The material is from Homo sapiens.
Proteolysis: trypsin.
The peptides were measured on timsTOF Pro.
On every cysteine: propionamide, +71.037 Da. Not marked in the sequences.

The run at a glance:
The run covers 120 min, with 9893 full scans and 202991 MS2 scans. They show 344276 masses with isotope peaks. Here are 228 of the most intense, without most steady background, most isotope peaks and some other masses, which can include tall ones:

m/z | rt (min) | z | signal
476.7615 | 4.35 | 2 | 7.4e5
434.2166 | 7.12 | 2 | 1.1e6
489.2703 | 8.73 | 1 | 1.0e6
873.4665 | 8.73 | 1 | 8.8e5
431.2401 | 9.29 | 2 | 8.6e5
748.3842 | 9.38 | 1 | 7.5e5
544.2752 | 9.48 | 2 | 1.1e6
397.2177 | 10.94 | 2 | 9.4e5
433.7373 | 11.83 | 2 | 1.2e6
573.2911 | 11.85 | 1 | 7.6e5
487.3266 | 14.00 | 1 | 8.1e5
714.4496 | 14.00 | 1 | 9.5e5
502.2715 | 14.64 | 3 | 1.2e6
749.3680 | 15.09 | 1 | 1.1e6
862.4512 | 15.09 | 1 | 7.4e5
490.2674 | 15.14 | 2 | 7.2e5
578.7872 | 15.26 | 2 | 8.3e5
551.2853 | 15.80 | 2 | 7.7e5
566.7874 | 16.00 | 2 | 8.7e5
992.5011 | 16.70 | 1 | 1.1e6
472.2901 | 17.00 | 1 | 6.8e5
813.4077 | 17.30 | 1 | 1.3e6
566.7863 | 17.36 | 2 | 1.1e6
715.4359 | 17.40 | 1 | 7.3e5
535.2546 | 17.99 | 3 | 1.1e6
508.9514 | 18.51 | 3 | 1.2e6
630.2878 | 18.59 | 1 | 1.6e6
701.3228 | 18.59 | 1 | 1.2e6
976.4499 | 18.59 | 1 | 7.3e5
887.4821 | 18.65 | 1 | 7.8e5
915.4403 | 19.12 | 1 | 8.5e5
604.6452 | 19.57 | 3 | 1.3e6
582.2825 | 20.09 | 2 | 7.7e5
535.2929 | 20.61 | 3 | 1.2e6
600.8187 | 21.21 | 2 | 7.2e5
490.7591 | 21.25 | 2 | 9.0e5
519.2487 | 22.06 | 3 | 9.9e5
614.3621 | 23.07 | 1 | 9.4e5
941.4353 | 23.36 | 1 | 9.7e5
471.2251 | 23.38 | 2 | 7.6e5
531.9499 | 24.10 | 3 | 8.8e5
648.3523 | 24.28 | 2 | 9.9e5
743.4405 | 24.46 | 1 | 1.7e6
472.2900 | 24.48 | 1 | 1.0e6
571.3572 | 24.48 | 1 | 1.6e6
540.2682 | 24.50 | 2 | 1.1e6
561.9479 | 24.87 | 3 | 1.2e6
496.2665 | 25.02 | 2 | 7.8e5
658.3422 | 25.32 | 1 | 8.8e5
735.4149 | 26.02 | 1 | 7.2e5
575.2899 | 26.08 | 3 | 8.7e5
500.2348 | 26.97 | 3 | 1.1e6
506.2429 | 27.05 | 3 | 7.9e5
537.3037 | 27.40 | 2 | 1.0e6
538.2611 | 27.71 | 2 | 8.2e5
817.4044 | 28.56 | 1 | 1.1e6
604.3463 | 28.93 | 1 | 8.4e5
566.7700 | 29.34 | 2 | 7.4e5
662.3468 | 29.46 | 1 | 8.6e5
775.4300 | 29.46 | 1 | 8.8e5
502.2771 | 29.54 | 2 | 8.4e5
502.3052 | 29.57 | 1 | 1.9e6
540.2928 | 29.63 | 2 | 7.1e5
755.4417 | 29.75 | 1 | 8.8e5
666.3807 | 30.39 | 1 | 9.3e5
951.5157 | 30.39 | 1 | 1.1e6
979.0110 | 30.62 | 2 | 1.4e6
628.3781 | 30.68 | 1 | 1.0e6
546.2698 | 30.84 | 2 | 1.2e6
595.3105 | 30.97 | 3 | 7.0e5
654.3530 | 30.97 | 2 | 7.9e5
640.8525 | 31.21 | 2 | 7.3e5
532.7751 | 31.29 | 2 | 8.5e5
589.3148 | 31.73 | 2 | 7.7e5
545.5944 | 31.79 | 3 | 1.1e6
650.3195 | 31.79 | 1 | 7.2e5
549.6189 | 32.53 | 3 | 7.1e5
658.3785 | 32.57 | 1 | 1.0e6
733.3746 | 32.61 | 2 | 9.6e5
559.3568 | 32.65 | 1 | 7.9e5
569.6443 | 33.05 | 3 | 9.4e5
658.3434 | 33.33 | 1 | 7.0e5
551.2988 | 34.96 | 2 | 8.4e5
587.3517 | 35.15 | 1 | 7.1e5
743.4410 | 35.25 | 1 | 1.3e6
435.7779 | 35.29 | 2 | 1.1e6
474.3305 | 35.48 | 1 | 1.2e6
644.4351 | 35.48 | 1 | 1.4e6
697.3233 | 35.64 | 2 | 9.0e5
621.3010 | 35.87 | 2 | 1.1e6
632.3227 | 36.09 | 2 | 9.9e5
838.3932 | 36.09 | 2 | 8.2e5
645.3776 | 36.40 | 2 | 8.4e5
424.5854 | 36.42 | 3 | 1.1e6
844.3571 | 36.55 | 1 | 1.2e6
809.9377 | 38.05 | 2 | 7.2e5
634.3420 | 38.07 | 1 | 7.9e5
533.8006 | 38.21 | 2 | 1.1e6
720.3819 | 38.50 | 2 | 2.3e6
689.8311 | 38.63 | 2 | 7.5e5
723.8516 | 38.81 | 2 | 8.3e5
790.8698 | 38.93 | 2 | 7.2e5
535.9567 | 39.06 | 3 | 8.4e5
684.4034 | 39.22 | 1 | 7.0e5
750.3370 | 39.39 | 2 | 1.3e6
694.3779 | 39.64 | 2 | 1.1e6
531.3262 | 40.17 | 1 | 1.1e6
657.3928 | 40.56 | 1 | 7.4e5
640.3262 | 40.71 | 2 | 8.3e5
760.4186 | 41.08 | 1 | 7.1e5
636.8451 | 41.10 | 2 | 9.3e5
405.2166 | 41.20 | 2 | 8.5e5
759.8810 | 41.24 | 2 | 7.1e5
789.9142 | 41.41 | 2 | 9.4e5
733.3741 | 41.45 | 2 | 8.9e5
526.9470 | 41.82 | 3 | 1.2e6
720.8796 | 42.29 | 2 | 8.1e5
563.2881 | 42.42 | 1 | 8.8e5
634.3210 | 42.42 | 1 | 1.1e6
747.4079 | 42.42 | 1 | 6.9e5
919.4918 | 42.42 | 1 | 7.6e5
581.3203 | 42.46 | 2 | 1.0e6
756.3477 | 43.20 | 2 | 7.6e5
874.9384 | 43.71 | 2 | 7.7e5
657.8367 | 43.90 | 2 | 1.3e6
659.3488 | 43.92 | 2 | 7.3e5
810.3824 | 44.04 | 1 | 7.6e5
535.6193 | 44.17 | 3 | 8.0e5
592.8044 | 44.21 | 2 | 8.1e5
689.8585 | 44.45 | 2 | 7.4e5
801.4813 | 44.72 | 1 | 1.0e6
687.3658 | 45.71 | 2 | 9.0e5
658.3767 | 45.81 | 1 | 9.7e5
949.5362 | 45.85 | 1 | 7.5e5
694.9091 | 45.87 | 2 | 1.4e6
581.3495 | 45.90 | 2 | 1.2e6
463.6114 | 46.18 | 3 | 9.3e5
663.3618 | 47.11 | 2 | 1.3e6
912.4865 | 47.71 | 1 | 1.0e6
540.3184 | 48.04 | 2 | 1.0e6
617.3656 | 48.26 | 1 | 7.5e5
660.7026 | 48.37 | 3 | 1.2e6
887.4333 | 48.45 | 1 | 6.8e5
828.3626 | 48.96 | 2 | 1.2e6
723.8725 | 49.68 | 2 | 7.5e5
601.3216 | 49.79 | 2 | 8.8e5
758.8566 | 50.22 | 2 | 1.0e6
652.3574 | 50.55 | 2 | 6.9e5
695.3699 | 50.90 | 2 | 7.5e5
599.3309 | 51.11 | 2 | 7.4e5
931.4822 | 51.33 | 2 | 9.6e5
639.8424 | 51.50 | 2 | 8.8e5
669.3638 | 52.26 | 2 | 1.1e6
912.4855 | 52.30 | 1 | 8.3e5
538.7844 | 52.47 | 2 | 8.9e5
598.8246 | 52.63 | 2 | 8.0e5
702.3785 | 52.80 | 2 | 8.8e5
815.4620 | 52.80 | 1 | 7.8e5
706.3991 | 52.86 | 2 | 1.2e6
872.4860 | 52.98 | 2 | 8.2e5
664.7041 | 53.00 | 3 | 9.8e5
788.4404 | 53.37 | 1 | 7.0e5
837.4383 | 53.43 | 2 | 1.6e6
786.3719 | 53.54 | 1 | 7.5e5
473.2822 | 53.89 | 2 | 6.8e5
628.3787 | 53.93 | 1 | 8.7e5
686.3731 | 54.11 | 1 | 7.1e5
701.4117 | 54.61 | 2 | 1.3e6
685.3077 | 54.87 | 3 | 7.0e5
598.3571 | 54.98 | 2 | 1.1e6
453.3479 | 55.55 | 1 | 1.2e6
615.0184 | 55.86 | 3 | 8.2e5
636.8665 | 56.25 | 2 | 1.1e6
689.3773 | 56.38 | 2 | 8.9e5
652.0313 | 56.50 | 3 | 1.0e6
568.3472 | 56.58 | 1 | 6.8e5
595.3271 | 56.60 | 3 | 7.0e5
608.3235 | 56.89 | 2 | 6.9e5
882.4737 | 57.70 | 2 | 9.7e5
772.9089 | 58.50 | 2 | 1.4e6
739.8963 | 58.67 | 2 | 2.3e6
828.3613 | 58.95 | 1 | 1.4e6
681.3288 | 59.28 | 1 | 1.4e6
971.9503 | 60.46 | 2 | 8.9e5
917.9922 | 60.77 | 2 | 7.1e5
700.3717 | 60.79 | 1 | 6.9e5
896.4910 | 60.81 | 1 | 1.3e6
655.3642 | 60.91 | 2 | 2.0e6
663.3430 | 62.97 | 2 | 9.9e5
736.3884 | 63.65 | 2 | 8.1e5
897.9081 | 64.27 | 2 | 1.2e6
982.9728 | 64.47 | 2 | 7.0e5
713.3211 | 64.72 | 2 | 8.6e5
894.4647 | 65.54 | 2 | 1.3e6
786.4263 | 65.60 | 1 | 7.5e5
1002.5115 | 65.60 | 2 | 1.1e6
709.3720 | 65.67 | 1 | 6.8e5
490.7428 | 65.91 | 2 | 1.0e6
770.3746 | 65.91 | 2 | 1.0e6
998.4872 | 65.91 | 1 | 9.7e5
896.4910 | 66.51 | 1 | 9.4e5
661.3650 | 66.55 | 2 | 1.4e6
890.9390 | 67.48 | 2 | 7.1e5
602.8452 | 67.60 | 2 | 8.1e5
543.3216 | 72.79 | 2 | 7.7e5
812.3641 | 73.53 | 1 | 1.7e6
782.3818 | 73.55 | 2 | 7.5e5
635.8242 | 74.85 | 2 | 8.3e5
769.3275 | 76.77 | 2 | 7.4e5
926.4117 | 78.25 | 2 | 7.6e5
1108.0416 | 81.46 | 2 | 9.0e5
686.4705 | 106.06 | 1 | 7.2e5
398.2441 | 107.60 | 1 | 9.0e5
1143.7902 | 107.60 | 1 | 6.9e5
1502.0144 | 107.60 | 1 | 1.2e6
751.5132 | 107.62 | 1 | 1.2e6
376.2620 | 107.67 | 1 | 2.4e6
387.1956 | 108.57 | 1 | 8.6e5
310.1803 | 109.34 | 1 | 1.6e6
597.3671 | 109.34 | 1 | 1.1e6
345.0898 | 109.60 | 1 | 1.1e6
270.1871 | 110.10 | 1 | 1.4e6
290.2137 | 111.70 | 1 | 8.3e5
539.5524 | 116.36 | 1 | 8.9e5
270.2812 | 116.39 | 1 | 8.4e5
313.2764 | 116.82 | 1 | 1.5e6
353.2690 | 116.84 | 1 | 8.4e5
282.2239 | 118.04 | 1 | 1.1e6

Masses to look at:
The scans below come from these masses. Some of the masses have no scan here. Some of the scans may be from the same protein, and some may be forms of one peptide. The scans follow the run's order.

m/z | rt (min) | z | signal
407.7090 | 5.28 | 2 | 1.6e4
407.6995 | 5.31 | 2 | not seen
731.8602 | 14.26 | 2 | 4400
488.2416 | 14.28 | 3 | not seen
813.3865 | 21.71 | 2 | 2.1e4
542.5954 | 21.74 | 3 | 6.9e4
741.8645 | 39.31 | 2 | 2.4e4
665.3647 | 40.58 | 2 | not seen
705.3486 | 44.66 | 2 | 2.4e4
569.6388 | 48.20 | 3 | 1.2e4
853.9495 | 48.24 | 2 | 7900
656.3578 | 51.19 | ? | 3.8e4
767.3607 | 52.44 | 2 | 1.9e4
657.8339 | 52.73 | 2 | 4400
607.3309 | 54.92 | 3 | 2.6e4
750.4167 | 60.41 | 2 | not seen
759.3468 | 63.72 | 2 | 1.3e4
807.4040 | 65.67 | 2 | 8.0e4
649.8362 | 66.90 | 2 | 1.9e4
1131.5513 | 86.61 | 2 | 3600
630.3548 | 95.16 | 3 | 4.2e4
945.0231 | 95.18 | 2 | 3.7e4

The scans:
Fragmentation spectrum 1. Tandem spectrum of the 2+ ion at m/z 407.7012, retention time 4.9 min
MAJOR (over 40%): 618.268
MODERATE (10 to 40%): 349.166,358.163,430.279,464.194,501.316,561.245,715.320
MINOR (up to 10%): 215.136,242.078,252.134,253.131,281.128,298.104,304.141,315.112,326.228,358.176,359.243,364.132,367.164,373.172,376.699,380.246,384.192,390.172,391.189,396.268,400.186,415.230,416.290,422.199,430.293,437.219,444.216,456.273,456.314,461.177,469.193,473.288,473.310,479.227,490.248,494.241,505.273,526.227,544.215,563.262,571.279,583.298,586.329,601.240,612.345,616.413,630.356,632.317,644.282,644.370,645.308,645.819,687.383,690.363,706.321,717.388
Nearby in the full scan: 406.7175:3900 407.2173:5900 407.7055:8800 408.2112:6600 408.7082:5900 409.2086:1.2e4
Marked peaks:
252.134	internal-PGP
281.128	y4²⁺
349.166	y2
358.163	y6²⁺
367.164	internal-PGPD
464.194	y3
544.215	y4-NH3
561.245	y4
601.240	y5-NH3
618.268	y5
715.320	y6
Likeliest peptide: VPGPDCR
Reliability: 0.99
Runners-up: -
Source protein: Fascin (FSCN1, Q16658)

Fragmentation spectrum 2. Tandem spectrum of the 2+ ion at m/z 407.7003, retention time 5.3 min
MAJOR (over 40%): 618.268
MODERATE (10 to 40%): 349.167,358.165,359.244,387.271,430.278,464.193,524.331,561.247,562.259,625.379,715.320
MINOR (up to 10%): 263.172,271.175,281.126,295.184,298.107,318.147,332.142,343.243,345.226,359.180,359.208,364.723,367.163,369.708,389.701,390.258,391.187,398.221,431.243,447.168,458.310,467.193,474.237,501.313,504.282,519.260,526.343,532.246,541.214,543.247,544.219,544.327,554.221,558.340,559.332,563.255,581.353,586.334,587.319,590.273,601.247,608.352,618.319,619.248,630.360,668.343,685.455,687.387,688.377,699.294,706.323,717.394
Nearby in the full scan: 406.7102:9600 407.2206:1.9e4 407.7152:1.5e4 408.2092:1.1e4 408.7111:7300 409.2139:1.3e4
Same precursor as scan 1 and at about the same time. Recurring here: that scan's y2, y3, y4, y4²⁺, y5, y6 and y6²⁺.
Marked peaks:
281.126	y4²⁺
332.142	y2-NH3
349.167	y2
358.165	y6²⁺
367.163	internal-PGPD
447.168	y3-NH3
464.193	y3
544.219	y4-NH3
561.247	y4
601.247	y5-NH3
618.268	y5
715.320	y6
Likeliest peptide: VPGPDCR
Reliability: 0.99
Runners-up: -
Source protein: Fascin (FSCN1, Q16658)

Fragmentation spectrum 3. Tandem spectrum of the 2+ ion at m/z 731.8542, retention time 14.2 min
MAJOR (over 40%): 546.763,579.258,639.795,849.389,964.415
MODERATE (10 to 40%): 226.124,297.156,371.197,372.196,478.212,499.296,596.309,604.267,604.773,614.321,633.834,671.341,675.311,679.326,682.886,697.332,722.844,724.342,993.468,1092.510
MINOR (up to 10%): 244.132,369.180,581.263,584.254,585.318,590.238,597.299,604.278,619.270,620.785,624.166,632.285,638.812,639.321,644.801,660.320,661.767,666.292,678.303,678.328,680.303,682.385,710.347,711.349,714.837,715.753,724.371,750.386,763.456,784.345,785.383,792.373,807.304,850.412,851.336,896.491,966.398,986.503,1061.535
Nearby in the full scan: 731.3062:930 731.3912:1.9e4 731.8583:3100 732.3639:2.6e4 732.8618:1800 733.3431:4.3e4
Marked peaks:
244.132	internal-DK
371.197	b4
478.212	y3
499.296	b5
546.763	y9²⁺
579.258	y4
596.309	b6-H2O
597.299	b6-NH3
604.267	y10²⁺
604.773	y10²⁺ iso1
614.321	b6
639.795	y11²⁺
644.801	b12²⁺
660.320	y5-H2O
671.341	b7
675.311	y12²⁺
678.328	y5
722.844	precursor-H2O²⁺
785.383	b8
792.373	y6
849.389	y7
964.415	y8
1092.510	y9
Likeliest peptide: LAADKDGNVTCER
Reliability: 0.99
Runners-up: -
Source protein: Fascin (FSCN1, Q16658)

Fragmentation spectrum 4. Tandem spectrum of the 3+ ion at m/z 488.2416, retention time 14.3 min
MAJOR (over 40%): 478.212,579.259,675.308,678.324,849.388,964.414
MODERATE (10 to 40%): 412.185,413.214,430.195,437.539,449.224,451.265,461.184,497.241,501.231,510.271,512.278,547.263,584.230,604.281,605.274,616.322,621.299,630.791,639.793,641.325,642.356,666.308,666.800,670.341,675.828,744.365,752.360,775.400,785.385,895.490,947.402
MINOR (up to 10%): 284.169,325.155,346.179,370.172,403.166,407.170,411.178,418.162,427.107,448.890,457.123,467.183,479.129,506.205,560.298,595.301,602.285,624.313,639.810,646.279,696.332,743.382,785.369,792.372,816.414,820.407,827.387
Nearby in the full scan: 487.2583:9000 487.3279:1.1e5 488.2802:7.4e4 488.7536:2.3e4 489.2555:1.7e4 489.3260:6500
The same neutral mass as scan 3, in a different charge state and at about the same time. The peaks in common include that scan's y4, y5, y6, y7, y8, y10²⁺, y11²⁺ and y12²⁺.
Marked peaks:
430.195	internal-ADKD
461.184	y3-NH3
478.212	y3
579.259	y4
604.281	y10²⁺
630.791	y11-H2O²⁺
639.793	y11²⁺
666.308	y12-H2O²⁺
666.800	y12-NH3²⁺
675.308	y12²⁺
678.324	y5
785.385	b8
792.372	y6
849.388	y7
947.402	y8-NH3
964.414	y8
Likeliest peptide: LAADKDGNVTCER
Reliability: 0.99
Runners-up: -
Source protein: Fascin (FSCN1, Q16658)

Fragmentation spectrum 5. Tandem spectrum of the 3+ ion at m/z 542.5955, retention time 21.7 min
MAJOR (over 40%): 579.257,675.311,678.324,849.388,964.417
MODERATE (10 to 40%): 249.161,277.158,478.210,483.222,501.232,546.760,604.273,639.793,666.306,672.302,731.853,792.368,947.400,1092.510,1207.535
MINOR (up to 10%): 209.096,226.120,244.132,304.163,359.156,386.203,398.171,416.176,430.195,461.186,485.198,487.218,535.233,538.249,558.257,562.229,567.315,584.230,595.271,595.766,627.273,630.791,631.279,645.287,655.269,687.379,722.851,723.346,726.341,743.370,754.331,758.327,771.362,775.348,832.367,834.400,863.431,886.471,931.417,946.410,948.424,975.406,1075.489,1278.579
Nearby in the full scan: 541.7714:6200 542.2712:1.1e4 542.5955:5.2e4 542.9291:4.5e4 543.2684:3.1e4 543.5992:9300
Against scan 4, this peptide measures about 163.06 Da heavier. Recurring here: scan 4's y4, y5, y6, y7, y8, y10²⁺, y11²⁺ and y12²⁺.
Marked peaks:
249.161	a2
277.158	b2
304.163	y2
359.156	internal-DKD
386.203	internal-AADK
416.176	internal-DKDG
430.195	internal-ADKD
461.186	y3-NH3
478.210	y3
538.249	y9-NH3²⁺
546.760	y9²⁺
562.229	y4-NH3
579.257	y4
595.271	y10-H2O²⁺
595.766	y10-NH3²⁺
604.273	y10²⁺
630.791	y11-H2O²⁺
631.279	y11-NH3²⁺
639.793	y11²⁺
666.306	y12-H2O²⁺
675.311	y12²⁺
678.324	y5
722.851	y13-H2O²⁺
723.346	y13-NH3²⁺
731.853	y13²⁺
775.348	y6-NH3
792.368	y6
832.367	y7-NH3
834.400	b8
849.388	y7
931.417	b9-NH3
946.410	y8-H2O
947.400	y8-NH3
964.417	y8
1075.489	y9-NH3
1092.510	y9
1207.535	y10
1278.579	y11
Likeliest peptide: YLAADKDGNVTCER
Reliability: 0.99
Runners-up: -
Source protein: Fascin (FSCN1, Q16658)

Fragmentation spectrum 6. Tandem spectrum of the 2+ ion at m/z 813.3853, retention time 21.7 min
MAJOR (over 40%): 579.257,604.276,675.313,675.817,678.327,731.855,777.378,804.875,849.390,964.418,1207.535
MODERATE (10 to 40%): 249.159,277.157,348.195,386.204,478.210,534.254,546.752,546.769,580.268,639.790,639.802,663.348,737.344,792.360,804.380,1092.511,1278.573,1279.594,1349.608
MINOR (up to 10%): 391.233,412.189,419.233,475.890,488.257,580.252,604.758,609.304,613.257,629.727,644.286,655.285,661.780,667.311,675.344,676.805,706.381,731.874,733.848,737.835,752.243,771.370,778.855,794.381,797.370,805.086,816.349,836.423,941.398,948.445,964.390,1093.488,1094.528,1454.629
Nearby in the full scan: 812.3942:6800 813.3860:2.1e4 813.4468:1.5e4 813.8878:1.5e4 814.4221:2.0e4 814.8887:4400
The same neutral mass as scan 5, in a different charge state and at about the same time. Recurring here: that scan's y9, y9²⁺, y10, y10²⁺, y11, y11²⁺, y12²⁺ and y13²⁺.
Marked peaks:
249.159	a2
277.157	b2
348.195	b3
386.204	internal-AADK
391.233	a4
419.233	b4
478.210	y3
534.254	b5
546.752	y9²⁺
579.257	y4
604.276	y10²⁺
639.790	y11²⁺
675.313	y12²⁺
675.817	y12²⁺ iso1
678.327	y5
731.855	y13²⁺
777.378	b7
792.360	y6
804.380	precursor-H2O²⁺
804.875	precursor-NH3²⁺
849.390	y7
948.445	b9
964.418	y8
1092.511	y9
1207.535	y10
1278.573	y11
1349.608	y12
Likeliest peptide: YLAADKDGNVTCER
Reliability: 0.99
Runners-up: -
Source protein: Fascin (FSCN1, Q16658)

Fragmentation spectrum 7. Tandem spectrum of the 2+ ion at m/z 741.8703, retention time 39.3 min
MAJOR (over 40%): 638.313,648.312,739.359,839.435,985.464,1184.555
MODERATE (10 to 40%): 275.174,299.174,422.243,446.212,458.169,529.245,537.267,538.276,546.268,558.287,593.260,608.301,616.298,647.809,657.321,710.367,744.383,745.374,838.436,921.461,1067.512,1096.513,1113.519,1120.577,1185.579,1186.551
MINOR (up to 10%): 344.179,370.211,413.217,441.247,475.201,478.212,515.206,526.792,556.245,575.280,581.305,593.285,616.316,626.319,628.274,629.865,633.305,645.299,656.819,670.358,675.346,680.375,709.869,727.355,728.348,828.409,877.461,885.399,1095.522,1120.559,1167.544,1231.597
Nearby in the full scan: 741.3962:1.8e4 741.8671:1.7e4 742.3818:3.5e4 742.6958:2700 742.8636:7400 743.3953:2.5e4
Marked peaks:
275.174	y2
299.174	b3
370.211	b4
422.243	y3
441.247	internal-IQAQ
475.201	internal-QAQM(ox)
537.267	y4
581.305	b6-CH4SO
628.274	b6-NH3
638.313	y5
645.299	b6
647.809	y11-H2O²⁺
648.312	y11-NH3²⁺
656.819	y11²⁺
680.375	b7-CH4SO
709.869	precursor-CH4SO²⁺
727.355	b7-NH3
739.359	y6
744.383	b7
838.436	y7
985.464	y8
1095.522	y9-H2O
1096.513	y9-NH3
1113.519	y9
1120.559	y10-CH4SO
1167.544	y10-NH3
1184.555	y10
Likeliest peptide: GIQAQM(ox)VTTDFQK
Reliability: 0.99
Runners-up: -
Source protein: Proteasome subunit beta type-3 (PSMB3, P49720)

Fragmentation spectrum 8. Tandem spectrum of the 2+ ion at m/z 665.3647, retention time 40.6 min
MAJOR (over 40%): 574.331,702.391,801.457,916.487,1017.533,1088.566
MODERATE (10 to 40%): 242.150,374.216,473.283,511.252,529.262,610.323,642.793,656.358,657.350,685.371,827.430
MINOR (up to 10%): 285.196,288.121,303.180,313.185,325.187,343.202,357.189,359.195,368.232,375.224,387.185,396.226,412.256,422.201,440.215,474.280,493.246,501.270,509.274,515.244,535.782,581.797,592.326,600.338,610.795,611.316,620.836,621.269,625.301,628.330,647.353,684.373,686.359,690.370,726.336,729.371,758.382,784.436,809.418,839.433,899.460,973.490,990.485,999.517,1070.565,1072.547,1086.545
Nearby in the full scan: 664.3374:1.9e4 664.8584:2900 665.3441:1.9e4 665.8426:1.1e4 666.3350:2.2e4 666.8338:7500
Marked peaks:
242.150	b3
288.121	internal-ATD
303.180	y2
313.185	b4
357.189	y3-NH3
374.216	y3
387.185	internal-ATDV
396.226	b5-H2O
473.283	y4
501.270	a6
509.274	y9²⁺
511.252	b6-H2O
529.262	b6
535.782	y10-H2O²⁺
574.331	y5
592.326	y11-H2O²⁺
600.338	a7
610.323	b7-H2O
620.836	y12-H2O²⁺
628.330	b7
656.358	precursor-H2O²⁺
684.373	y6-H2O
702.391	y6
784.436	y7-NH3
801.457	y7
839.433	b9-H2O
899.460	y8-NH3
916.487	y8
999.517	y9-H2O
1017.533	y9
1070.565	y10-H2O
1088.566	y10
Likeliest peptide: AGLATDVQTVAQR
Reliability: 0.99
Runners-up: -
Source protein: Proteasome subunit beta type-3 (PSMB3, P49720)

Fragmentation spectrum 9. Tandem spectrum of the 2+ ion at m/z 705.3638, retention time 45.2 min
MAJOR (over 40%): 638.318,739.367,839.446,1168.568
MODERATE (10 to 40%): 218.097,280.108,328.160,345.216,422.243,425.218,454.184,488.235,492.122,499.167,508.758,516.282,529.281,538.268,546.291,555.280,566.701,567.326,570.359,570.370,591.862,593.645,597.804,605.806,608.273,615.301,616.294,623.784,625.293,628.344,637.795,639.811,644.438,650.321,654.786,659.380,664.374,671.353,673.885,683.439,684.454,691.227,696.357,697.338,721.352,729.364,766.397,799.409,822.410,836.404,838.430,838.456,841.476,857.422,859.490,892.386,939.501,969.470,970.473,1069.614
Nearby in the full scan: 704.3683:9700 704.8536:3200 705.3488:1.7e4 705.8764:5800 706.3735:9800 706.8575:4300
Compared with scan 7, the neutral mass is about 73.01 Da lighter. Recurring here: scan 7's y3, y5, y6 and y7.
Marked peaks:
328.160	internal-QAQ
422.243	y3
638.318	y5
639.811	y11-H2O²⁺
671.353	b6
696.357	precursor-H2O²⁺
721.352	y6-H2O
739.367	y6
838.430	y7
969.470	y8
970.473	b9-H2O
1168.568	y10
Likeliest peptide: IQAQMVTTDFQK
Reliability: 0.99
Runners-up: -
Source protein: Proteasome subunit beta type-3 (PSMB3, P49720)

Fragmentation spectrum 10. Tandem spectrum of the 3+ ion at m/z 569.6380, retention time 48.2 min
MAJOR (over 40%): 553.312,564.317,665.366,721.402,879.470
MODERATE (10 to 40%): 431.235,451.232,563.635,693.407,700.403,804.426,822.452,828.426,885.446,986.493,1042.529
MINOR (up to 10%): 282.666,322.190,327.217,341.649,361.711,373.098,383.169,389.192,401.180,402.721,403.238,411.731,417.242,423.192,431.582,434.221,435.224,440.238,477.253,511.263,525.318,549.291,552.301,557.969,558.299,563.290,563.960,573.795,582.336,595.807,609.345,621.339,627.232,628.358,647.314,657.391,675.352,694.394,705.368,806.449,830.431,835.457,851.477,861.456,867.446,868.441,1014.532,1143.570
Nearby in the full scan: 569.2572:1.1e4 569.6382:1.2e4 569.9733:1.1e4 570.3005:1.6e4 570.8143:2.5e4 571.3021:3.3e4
Marked peaks:
282.666	y4²⁺
322.190	y2
327.217	b3
402.721	b8-H2O²⁺
411.731	b8²⁺
423.192	internal-TGYT
431.235	b9-H2O²⁺
434.221	y7-H2O²⁺
435.224	internal-GYTL
440.238	b9²⁺
451.232	y3
525.318	a5
553.312	b5
563.290	b11-H2O²⁺
563.635	precursor-H2O³⁺
563.960	precursor-NH3³⁺
564.317	y4
665.366	y5
693.407	a7
721.402	b7
804.426	y14²⁺
822.452	b8
828.426	y6
851.477	a9
861.456	b9-H2O
867.446	y7-H2O
879.470	b9
885.446	y7
986.493	y8
1042.529	b10
1143.570	b11
Likeliest peptide: VARPEPATGYTLEFR
Reliability: 0.99
Runners-up: -
Source protein: Fascin (FSCN1, Q16658)

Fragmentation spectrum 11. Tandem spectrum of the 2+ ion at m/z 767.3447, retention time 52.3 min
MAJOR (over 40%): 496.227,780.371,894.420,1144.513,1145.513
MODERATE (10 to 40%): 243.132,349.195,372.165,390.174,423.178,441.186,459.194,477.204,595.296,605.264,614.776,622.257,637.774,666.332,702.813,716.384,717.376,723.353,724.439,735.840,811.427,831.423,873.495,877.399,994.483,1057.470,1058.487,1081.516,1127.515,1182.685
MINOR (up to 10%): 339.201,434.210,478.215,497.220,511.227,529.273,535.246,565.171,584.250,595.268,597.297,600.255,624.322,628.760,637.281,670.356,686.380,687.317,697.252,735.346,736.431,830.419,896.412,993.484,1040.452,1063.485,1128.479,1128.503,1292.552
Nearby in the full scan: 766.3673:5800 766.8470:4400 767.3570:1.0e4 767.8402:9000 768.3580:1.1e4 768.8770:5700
Marked peaks:
243.132	b2
349.195	y3
372.165	b3-H2O
390.174	b3
459.194	b4-H2O
477.204	b4
478.215	y4-H2O
496.227	y4
595.296	y5
622.257	b5-H2O
637.281	y12-H2O²⁺
637.774	y12-NH3²⁺
666.332	y6
702.813	y13²⁺
723.353	y7
735.346	precursor-CH4SO²⁺
780.371	y8
830.419	y9-CH4SO
877.399	y9-NH3
894.420	y9
993.484	y10-CH4SO
994.483	y10-CH4SO iso1
1040.452	y10-NH3
1057.470	y10
1144.513	y11
1145.513	y11 iso1
Likeliest peptide: (ac)-SIM(ox)SYNGGAVM(ox)AMK
Reliability: 0.60
Runners-up: (ac)-SIM(ox)SYNGGAVMAM(ox)K (prob. 0.35)
The site of the modification is ambiguous.
Source protein: Proteasome subunit beta type-3 (PSMB3, P49720)

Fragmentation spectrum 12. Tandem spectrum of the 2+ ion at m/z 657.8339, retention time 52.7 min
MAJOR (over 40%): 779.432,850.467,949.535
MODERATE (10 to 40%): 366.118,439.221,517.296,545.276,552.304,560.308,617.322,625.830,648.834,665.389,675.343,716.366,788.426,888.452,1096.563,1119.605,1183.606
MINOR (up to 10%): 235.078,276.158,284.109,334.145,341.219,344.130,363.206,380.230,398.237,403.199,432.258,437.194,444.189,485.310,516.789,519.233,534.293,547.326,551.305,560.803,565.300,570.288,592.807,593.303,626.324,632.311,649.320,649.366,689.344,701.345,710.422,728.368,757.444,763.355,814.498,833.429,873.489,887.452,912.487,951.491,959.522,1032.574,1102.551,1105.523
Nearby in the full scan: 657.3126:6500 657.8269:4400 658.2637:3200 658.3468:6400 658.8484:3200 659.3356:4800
Marked peaks:
235.078	internal-SM(ox)
276.158	y2
334.145	internal-SM(ox)V
341.219	internal-NLL
366.118	b3
439.221	y3
534.293	y4-H2O
552.304	y4
625.830	precursor-CH4SO²⁺
649.320	precursor-NH3²⁺
665.389	y5
763.355	b7
779.432	y6
850.467	y7
949.535	y8
1032.574	y9-CH4SO
1096.563	y9
1119.605	y10-CH4SO
1183.606	y10
Likeliest peptide: MSM(ox)VANLLYEK
Reliability: 0.90
Runners-up: M(ox)SMVANLLYEK (prob. 0.05)
The site of the modification is ambiguous.
Source protein: Proteasome subunit beta type-3 (PSMB3, P49720)

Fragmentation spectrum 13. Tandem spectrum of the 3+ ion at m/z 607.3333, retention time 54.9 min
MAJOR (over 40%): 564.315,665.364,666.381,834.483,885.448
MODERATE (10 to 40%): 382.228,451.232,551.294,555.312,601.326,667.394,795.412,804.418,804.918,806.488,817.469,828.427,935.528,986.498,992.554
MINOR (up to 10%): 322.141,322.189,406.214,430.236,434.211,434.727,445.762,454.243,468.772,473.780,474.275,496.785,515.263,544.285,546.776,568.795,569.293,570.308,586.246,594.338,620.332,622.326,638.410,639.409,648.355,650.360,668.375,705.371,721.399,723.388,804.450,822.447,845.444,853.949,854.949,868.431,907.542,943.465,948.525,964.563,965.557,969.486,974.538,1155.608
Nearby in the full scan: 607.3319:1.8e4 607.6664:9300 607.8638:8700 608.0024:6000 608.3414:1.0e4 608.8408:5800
Compared with scan 10, this peptide measures about 113.09 Da heavier. Shared peaks include scan 10's y2, y3, y4, y5, y6, y7, y8 and y14²⁺. Moved by the same mass, divided by the ion's charge: that scan's b7 to 834.483 (b8 here), b8 to 935.528 (b9 here), b9 to 992.554 (b10 here), b9²⁺ to 496.785 (b10²⁺ here), b10 to 1155.608 (b11 here).
Marked peaks:
322.141	internal-TGY
322.189	y2
382.228	b7²⁺
434.211	y3-NH3
451.232	y3
454.243	internal-ARPE
496.785	b10²⁺
564.315	y4
568.795	y10-H2O²⁺
601.326	precursor-H2O³⁺
665.364	y5
795.412	y14-H2O²⁺
804.418	y14²⁺
804.918	y14²⁺ iso1
806.488	a8
817.469	b8-NH3
828.427	y6
834.483	b8
845.444	y15-NH3²⁺
853.949	y15²⁺
868.431	y7-NH3
885.448	y7
907.542	a9
935.528	b9
964.563	a10
974.538	b10-H2O
986.498	y8
992.554	b10
1155.608	b11
Likeliest peptide: LVARPEPATGYTLEFR
Reliability: 0.99
Runners-up: -
Source protein: Fascin (FSCN1, Q16658)

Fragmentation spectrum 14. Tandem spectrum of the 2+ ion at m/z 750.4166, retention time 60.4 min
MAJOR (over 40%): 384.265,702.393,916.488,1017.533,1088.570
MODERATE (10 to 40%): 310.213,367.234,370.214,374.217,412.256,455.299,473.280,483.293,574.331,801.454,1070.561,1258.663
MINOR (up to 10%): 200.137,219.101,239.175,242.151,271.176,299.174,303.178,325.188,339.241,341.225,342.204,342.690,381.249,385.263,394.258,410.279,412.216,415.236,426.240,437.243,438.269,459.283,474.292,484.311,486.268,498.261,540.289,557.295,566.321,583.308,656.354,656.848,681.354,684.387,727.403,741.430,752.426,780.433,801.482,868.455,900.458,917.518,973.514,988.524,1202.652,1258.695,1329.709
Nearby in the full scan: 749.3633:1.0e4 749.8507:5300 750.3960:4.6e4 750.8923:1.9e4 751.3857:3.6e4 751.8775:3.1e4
Compared with scan 8, this peptide measures about 170.10 Da heavier. The peaks in common include that scan's y3, y4, y5, y6, y7, y8, y9 and y10. Shifted by that mass: that scan's b3 to 412.256 (b5 here), b4 to 483.293 (b6 here).
Marked peaks:
242.151	b3
271.176	a4
299.174	b4
303.178	y2
374.217	y3
412.256	b5
455.299	a6
473.280	y4
483.293	b6
557.295	y5-NH3
566.321	b7-H2O
574.331	y5
656.354	y13-H2O²⁺
656.848	y13-NH3²⁺
681.354	b8-H2O
684.387	y6-H2O
702.393	y6
780.433	b9-H2O
801.454	y7
916.488	y8
1017.533	y9
1070.561	y10-H2O
1088.570	y10
1258.663	y12
1329.709	y13
Likeliest peptide: GLAGLATDVQTVAQR
Reliability: 0.99
Runners-up: -
Source protein: Proteasome subunit beta type-3 (PSMB3, P49720)

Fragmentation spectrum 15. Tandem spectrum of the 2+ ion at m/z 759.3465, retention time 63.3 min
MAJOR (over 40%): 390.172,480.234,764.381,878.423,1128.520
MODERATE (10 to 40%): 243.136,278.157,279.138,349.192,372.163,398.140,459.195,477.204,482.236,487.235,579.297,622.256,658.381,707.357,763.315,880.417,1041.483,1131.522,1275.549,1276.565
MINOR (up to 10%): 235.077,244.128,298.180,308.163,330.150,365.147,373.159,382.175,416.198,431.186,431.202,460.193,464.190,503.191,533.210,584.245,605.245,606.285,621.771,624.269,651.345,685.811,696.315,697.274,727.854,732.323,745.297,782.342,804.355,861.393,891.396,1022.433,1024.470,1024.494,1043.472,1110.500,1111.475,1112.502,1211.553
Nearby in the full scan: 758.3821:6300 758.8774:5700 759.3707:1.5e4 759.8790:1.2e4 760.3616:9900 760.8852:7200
Marked peaks:
235.077	internal-M(ox)S
243.136	b2
278.157	y2
349.192	y3
365.147	internal-SYN
372.163	b3-H2O
390.172	b3
398.140	internal-M(ox)SY
431.202	y9-NH3²⁺
459.195	b4-H2O
477.204	b4
480.234	y4
579.297	y5
622.256	b5-H2O
685.811	y13-H2O²⁺
707.357	y7
764.381	y8
804.355	b8-CH4SO
861.393	y9-NH3
878.423	y9
1024.470	y10-NH3
1041.483	y10
1110.500	y11-H2O
1111.475	y11-NH3
1128.520	y11
1211.553	y12-CH4SO
1275.549	y12
Likeliest peptide: (ac)-SIM(ox)SYNGGAVMAMK
Reliability: 0.99
Runners-up: -
Source protein: Proteasome subunit beta type-3 (PSMB3, P49720)

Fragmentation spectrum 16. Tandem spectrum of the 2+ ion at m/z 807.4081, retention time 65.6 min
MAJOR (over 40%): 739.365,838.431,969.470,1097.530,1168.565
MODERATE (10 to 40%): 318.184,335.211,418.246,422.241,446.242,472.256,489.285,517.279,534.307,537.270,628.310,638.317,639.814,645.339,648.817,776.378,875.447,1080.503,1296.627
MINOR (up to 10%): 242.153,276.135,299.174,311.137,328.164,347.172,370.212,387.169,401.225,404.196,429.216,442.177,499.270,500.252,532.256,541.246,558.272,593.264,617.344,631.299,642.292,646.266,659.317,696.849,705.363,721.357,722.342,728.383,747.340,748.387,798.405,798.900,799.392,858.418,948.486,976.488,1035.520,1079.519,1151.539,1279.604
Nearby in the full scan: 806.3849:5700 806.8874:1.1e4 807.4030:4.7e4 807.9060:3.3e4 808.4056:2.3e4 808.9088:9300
Relative to scan 9, the neutral mass is about 204.09 Da heavier. Shared peaks include that scan's y3, y5, y6, y7, y8 and y10. Shifted by that mass: scan 9's b6 to 875.447 (b8 here).
Marked peaks:
276.135	internal-FQ
299.174	internal-GIQ
318.184	b3
328.164	internal-QAQ
370.212	internal-GIQA
418.246	a4
422.241	y3
429.216	b4-NH3
446.242	b4
489.285	a5
499.270	b5-H2O
500.252	b5-NH3
517.279	b5
537.270	y4
617.344	a6
628.310	b6-NH3
638.317	y5
639.814	y11-H2O²⁺
645.339	b6
648.817	y11²⁺
696.849	y12-NH3²⁺
705.363	y12²⁺
721.357	y6-H2O
722.342	y6-NH3
739.365	y6
748.387	a7
776.378	b7
798.405	precursor-H2O²⁺
798.900	precursor-NH3²⁺
838.431	y7
858.418	b8-NH3
875.447	b8
969.470	y8
976.488	b9
1079.519	y9-H2O
1080.503	y9-NH3
1097.530	y9
1151.539	y10-NH3
1168.565	y10
1279.604	y11-NH3
1296.627	y11
Likeliest peptide: FGIQAQMVTTDFQK
Reliability: 0.99
Runners-up: -
Source protein: Proteasome subunit beta type-3 (PSMB3, P49720)

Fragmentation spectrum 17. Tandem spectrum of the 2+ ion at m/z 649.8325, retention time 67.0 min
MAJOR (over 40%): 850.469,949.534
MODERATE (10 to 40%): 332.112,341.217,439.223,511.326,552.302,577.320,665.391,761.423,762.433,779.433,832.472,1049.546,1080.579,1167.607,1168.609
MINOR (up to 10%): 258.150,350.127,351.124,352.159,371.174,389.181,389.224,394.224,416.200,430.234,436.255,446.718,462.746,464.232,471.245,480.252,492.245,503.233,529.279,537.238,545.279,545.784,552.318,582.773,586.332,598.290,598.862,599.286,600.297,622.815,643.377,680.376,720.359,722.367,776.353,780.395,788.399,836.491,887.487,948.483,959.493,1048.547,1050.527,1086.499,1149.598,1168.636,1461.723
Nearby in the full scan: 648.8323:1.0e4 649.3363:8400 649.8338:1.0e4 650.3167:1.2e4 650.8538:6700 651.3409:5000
Against scan 12, this peptide measures about 16.00 Da lighter. Recurring here: scan 12's y3, y4, y5, y6, y7 and y8. Shifted by that mass: scan 12's y9 to 1080.579, y10 to 1167.607.
Marked peaks:
258.150	y2-H2O
332.112	b3-H2O
341.217	internal-NLL
350.127	b3
416.200	internal-MVAN
439.223	y3
552.302	y4
665.391	y5
761.423	y6-H2O
779.433	y6
832.472	y7-H2O
850.469	y7
949.534	y8
1080.579	y9
1149.598	y10-H2O
1167.607	y10
1168.609	y10 iso1
Likeliest peptide: MSMVANLLYEK
Reliability: 0.99
Runners-up: -
Source protein: Proteasome subunit beta type-3 (PSMB3, P49720)

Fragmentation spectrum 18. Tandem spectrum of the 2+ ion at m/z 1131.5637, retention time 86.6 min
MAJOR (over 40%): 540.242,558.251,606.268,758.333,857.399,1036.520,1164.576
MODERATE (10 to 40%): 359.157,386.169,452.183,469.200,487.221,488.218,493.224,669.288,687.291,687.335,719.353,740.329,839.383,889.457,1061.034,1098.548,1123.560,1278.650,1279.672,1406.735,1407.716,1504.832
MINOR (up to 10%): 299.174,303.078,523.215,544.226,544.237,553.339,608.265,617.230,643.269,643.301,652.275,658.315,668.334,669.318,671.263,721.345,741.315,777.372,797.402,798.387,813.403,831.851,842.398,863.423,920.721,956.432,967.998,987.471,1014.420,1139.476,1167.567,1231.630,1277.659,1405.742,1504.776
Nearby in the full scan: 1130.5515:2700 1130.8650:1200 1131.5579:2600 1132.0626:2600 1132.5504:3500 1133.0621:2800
Marked peaks:
299.174	internal-AVQ
359.157	internal-GTAE
386.169	b4
469.200	b5-H2O
487.221	b5
540.242	b6-H2O
558.251	b6
606.268	y5
669.288	b7-H2O
687.291	b7
719.353	y6
740.329	b8-H2O
741.315	b8-NH3
758.333	b8
839.383	b9-H2O
857.399	b9
889.457	y8
1036.520	y9
1098.548	b11
1164.576	y10
1277.659	y11
1405.742	y12
1406.735	y12 iso1
1504.776	y13
Likeliest peptide: (ac)-TANGTAEAVQIQFGLINCGNK
Reliability: 0.99
Runners-up: -
Source protein: Fascin (FSCN1, Q16658)

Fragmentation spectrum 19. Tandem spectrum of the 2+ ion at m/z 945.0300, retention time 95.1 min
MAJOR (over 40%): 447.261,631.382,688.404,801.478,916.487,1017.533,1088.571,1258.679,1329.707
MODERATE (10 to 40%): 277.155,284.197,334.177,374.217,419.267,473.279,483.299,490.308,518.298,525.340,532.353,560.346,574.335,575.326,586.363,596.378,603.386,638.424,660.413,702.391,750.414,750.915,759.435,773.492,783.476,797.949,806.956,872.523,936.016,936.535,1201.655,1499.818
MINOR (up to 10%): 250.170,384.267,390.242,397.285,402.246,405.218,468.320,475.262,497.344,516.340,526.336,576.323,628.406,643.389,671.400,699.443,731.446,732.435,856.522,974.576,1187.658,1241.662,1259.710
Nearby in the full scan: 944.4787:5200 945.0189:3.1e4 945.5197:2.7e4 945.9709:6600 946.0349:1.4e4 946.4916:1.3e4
Against scan 14, the neutral mass is about 389.23 Da heavier. Recurring here: scan 14's y4, y5, y6, y8, y9, y10, y12 and y13. Shifted by that mass: scan 14's b3 to 631.382 (b6 here), b4 to 688.404 (b7 here), b6 to 872.523 (b9 here).
Marked peaks:
277.155	b2
284.197	internal-IGL
334.177	internal-YIG
374.217	y3
390.242	b3
419.267	a4
447.261	b4
473.279	y4
532.353	a5
560.346	b5
574.335	y5
603.386	a6
631.382	b6
660.413	a7
688.404	b7
702.391	y6
750.414	y15²⁺
750.915	y15²⁺ iso1
783.476	b8-H2O
797.949	y16-H2O²⁺
806.956	y16²⁺
872.523	b9
916.487	y8
936.016	precursor-H2O²⁺
1017.533	y9
1088.571	y10
1187.658	b12
1201.655	y11
1241.662	y12-NH3
1258.679	y12
1329.707	y13
1499.818	y15
Likeliest peptide: LYIGLAGLATDVQTVAQR
Reliability: 0.99
Runners-up: -
Source protein: Proteasome subunit beta type-3 (PSMB3, P49720)

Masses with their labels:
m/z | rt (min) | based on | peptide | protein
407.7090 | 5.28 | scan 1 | VPGPDCR | FSCN1
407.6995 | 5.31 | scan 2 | VPGPDCR | FSCN1
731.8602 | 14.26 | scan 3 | LAADKDGNVTCER | FSCN1
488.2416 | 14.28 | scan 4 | LAADKDGNVTCER | FSCN1
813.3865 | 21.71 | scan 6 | YLAADKDGNVTCER | FSCN1
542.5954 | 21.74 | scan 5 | YLAADKDGNVTCER | FSCN1
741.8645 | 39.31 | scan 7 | GIQAQM(ox)VTTDFQK | PSMB3
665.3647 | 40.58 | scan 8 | AGLATDVQTVAQR | PSMB3
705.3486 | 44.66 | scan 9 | IQAQMVTTDFQK | PSMB3
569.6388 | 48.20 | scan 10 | VARPEPATGYTLEFR | FSCN1
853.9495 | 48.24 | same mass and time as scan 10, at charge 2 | VARPEPATGYTLEFR | FSCN1
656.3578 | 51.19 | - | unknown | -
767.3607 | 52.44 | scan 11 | (ac)-SIM(ox)SYNGGAVM(ox)AMK (site uncertain) | PSMB3
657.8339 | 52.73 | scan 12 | MSM(ox)VANLLYEK (site uncertain) | PSMB3
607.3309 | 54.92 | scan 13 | LVARPEPATGYTLEFR | FSCN1
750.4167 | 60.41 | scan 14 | GLAGLATDVQTVAQR | PSMB3
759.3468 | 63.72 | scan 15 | (ac)-SIM(ox)SYNGGAVMAMK | PSMB3
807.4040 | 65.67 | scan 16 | FGIQAQMVTTDFQK | PSMB3
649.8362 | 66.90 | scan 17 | MSMVANLLYEK | PSMB3
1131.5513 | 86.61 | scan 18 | (ac)-TANGTAEAVQIQFGLINCGNK | FSCN1
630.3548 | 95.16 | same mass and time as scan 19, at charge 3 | LYIGLAGLATDVQTVAQR | PSMB3
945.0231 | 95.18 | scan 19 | LYIGLAGLATDVQTVAQR | PSMB3

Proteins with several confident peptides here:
- Scans 1, 2, 3, 4, 5, 6, 10, 13 and 18: 6 peptides of Fascin (FSCN1, Q16658). These scans cover residues 2-22, 69-82, 84-90 and 202-217 of its 493 residues.
- Scans 7, 8, 9, 11, 12, 14, 15, 16, 17 and 19: 8 peptides of Proteasome subunit beta type-3 (PSMB3, P49720). These scans cover residues 2-15, 28-41, 49-66 and 88-98 of its 205 residues.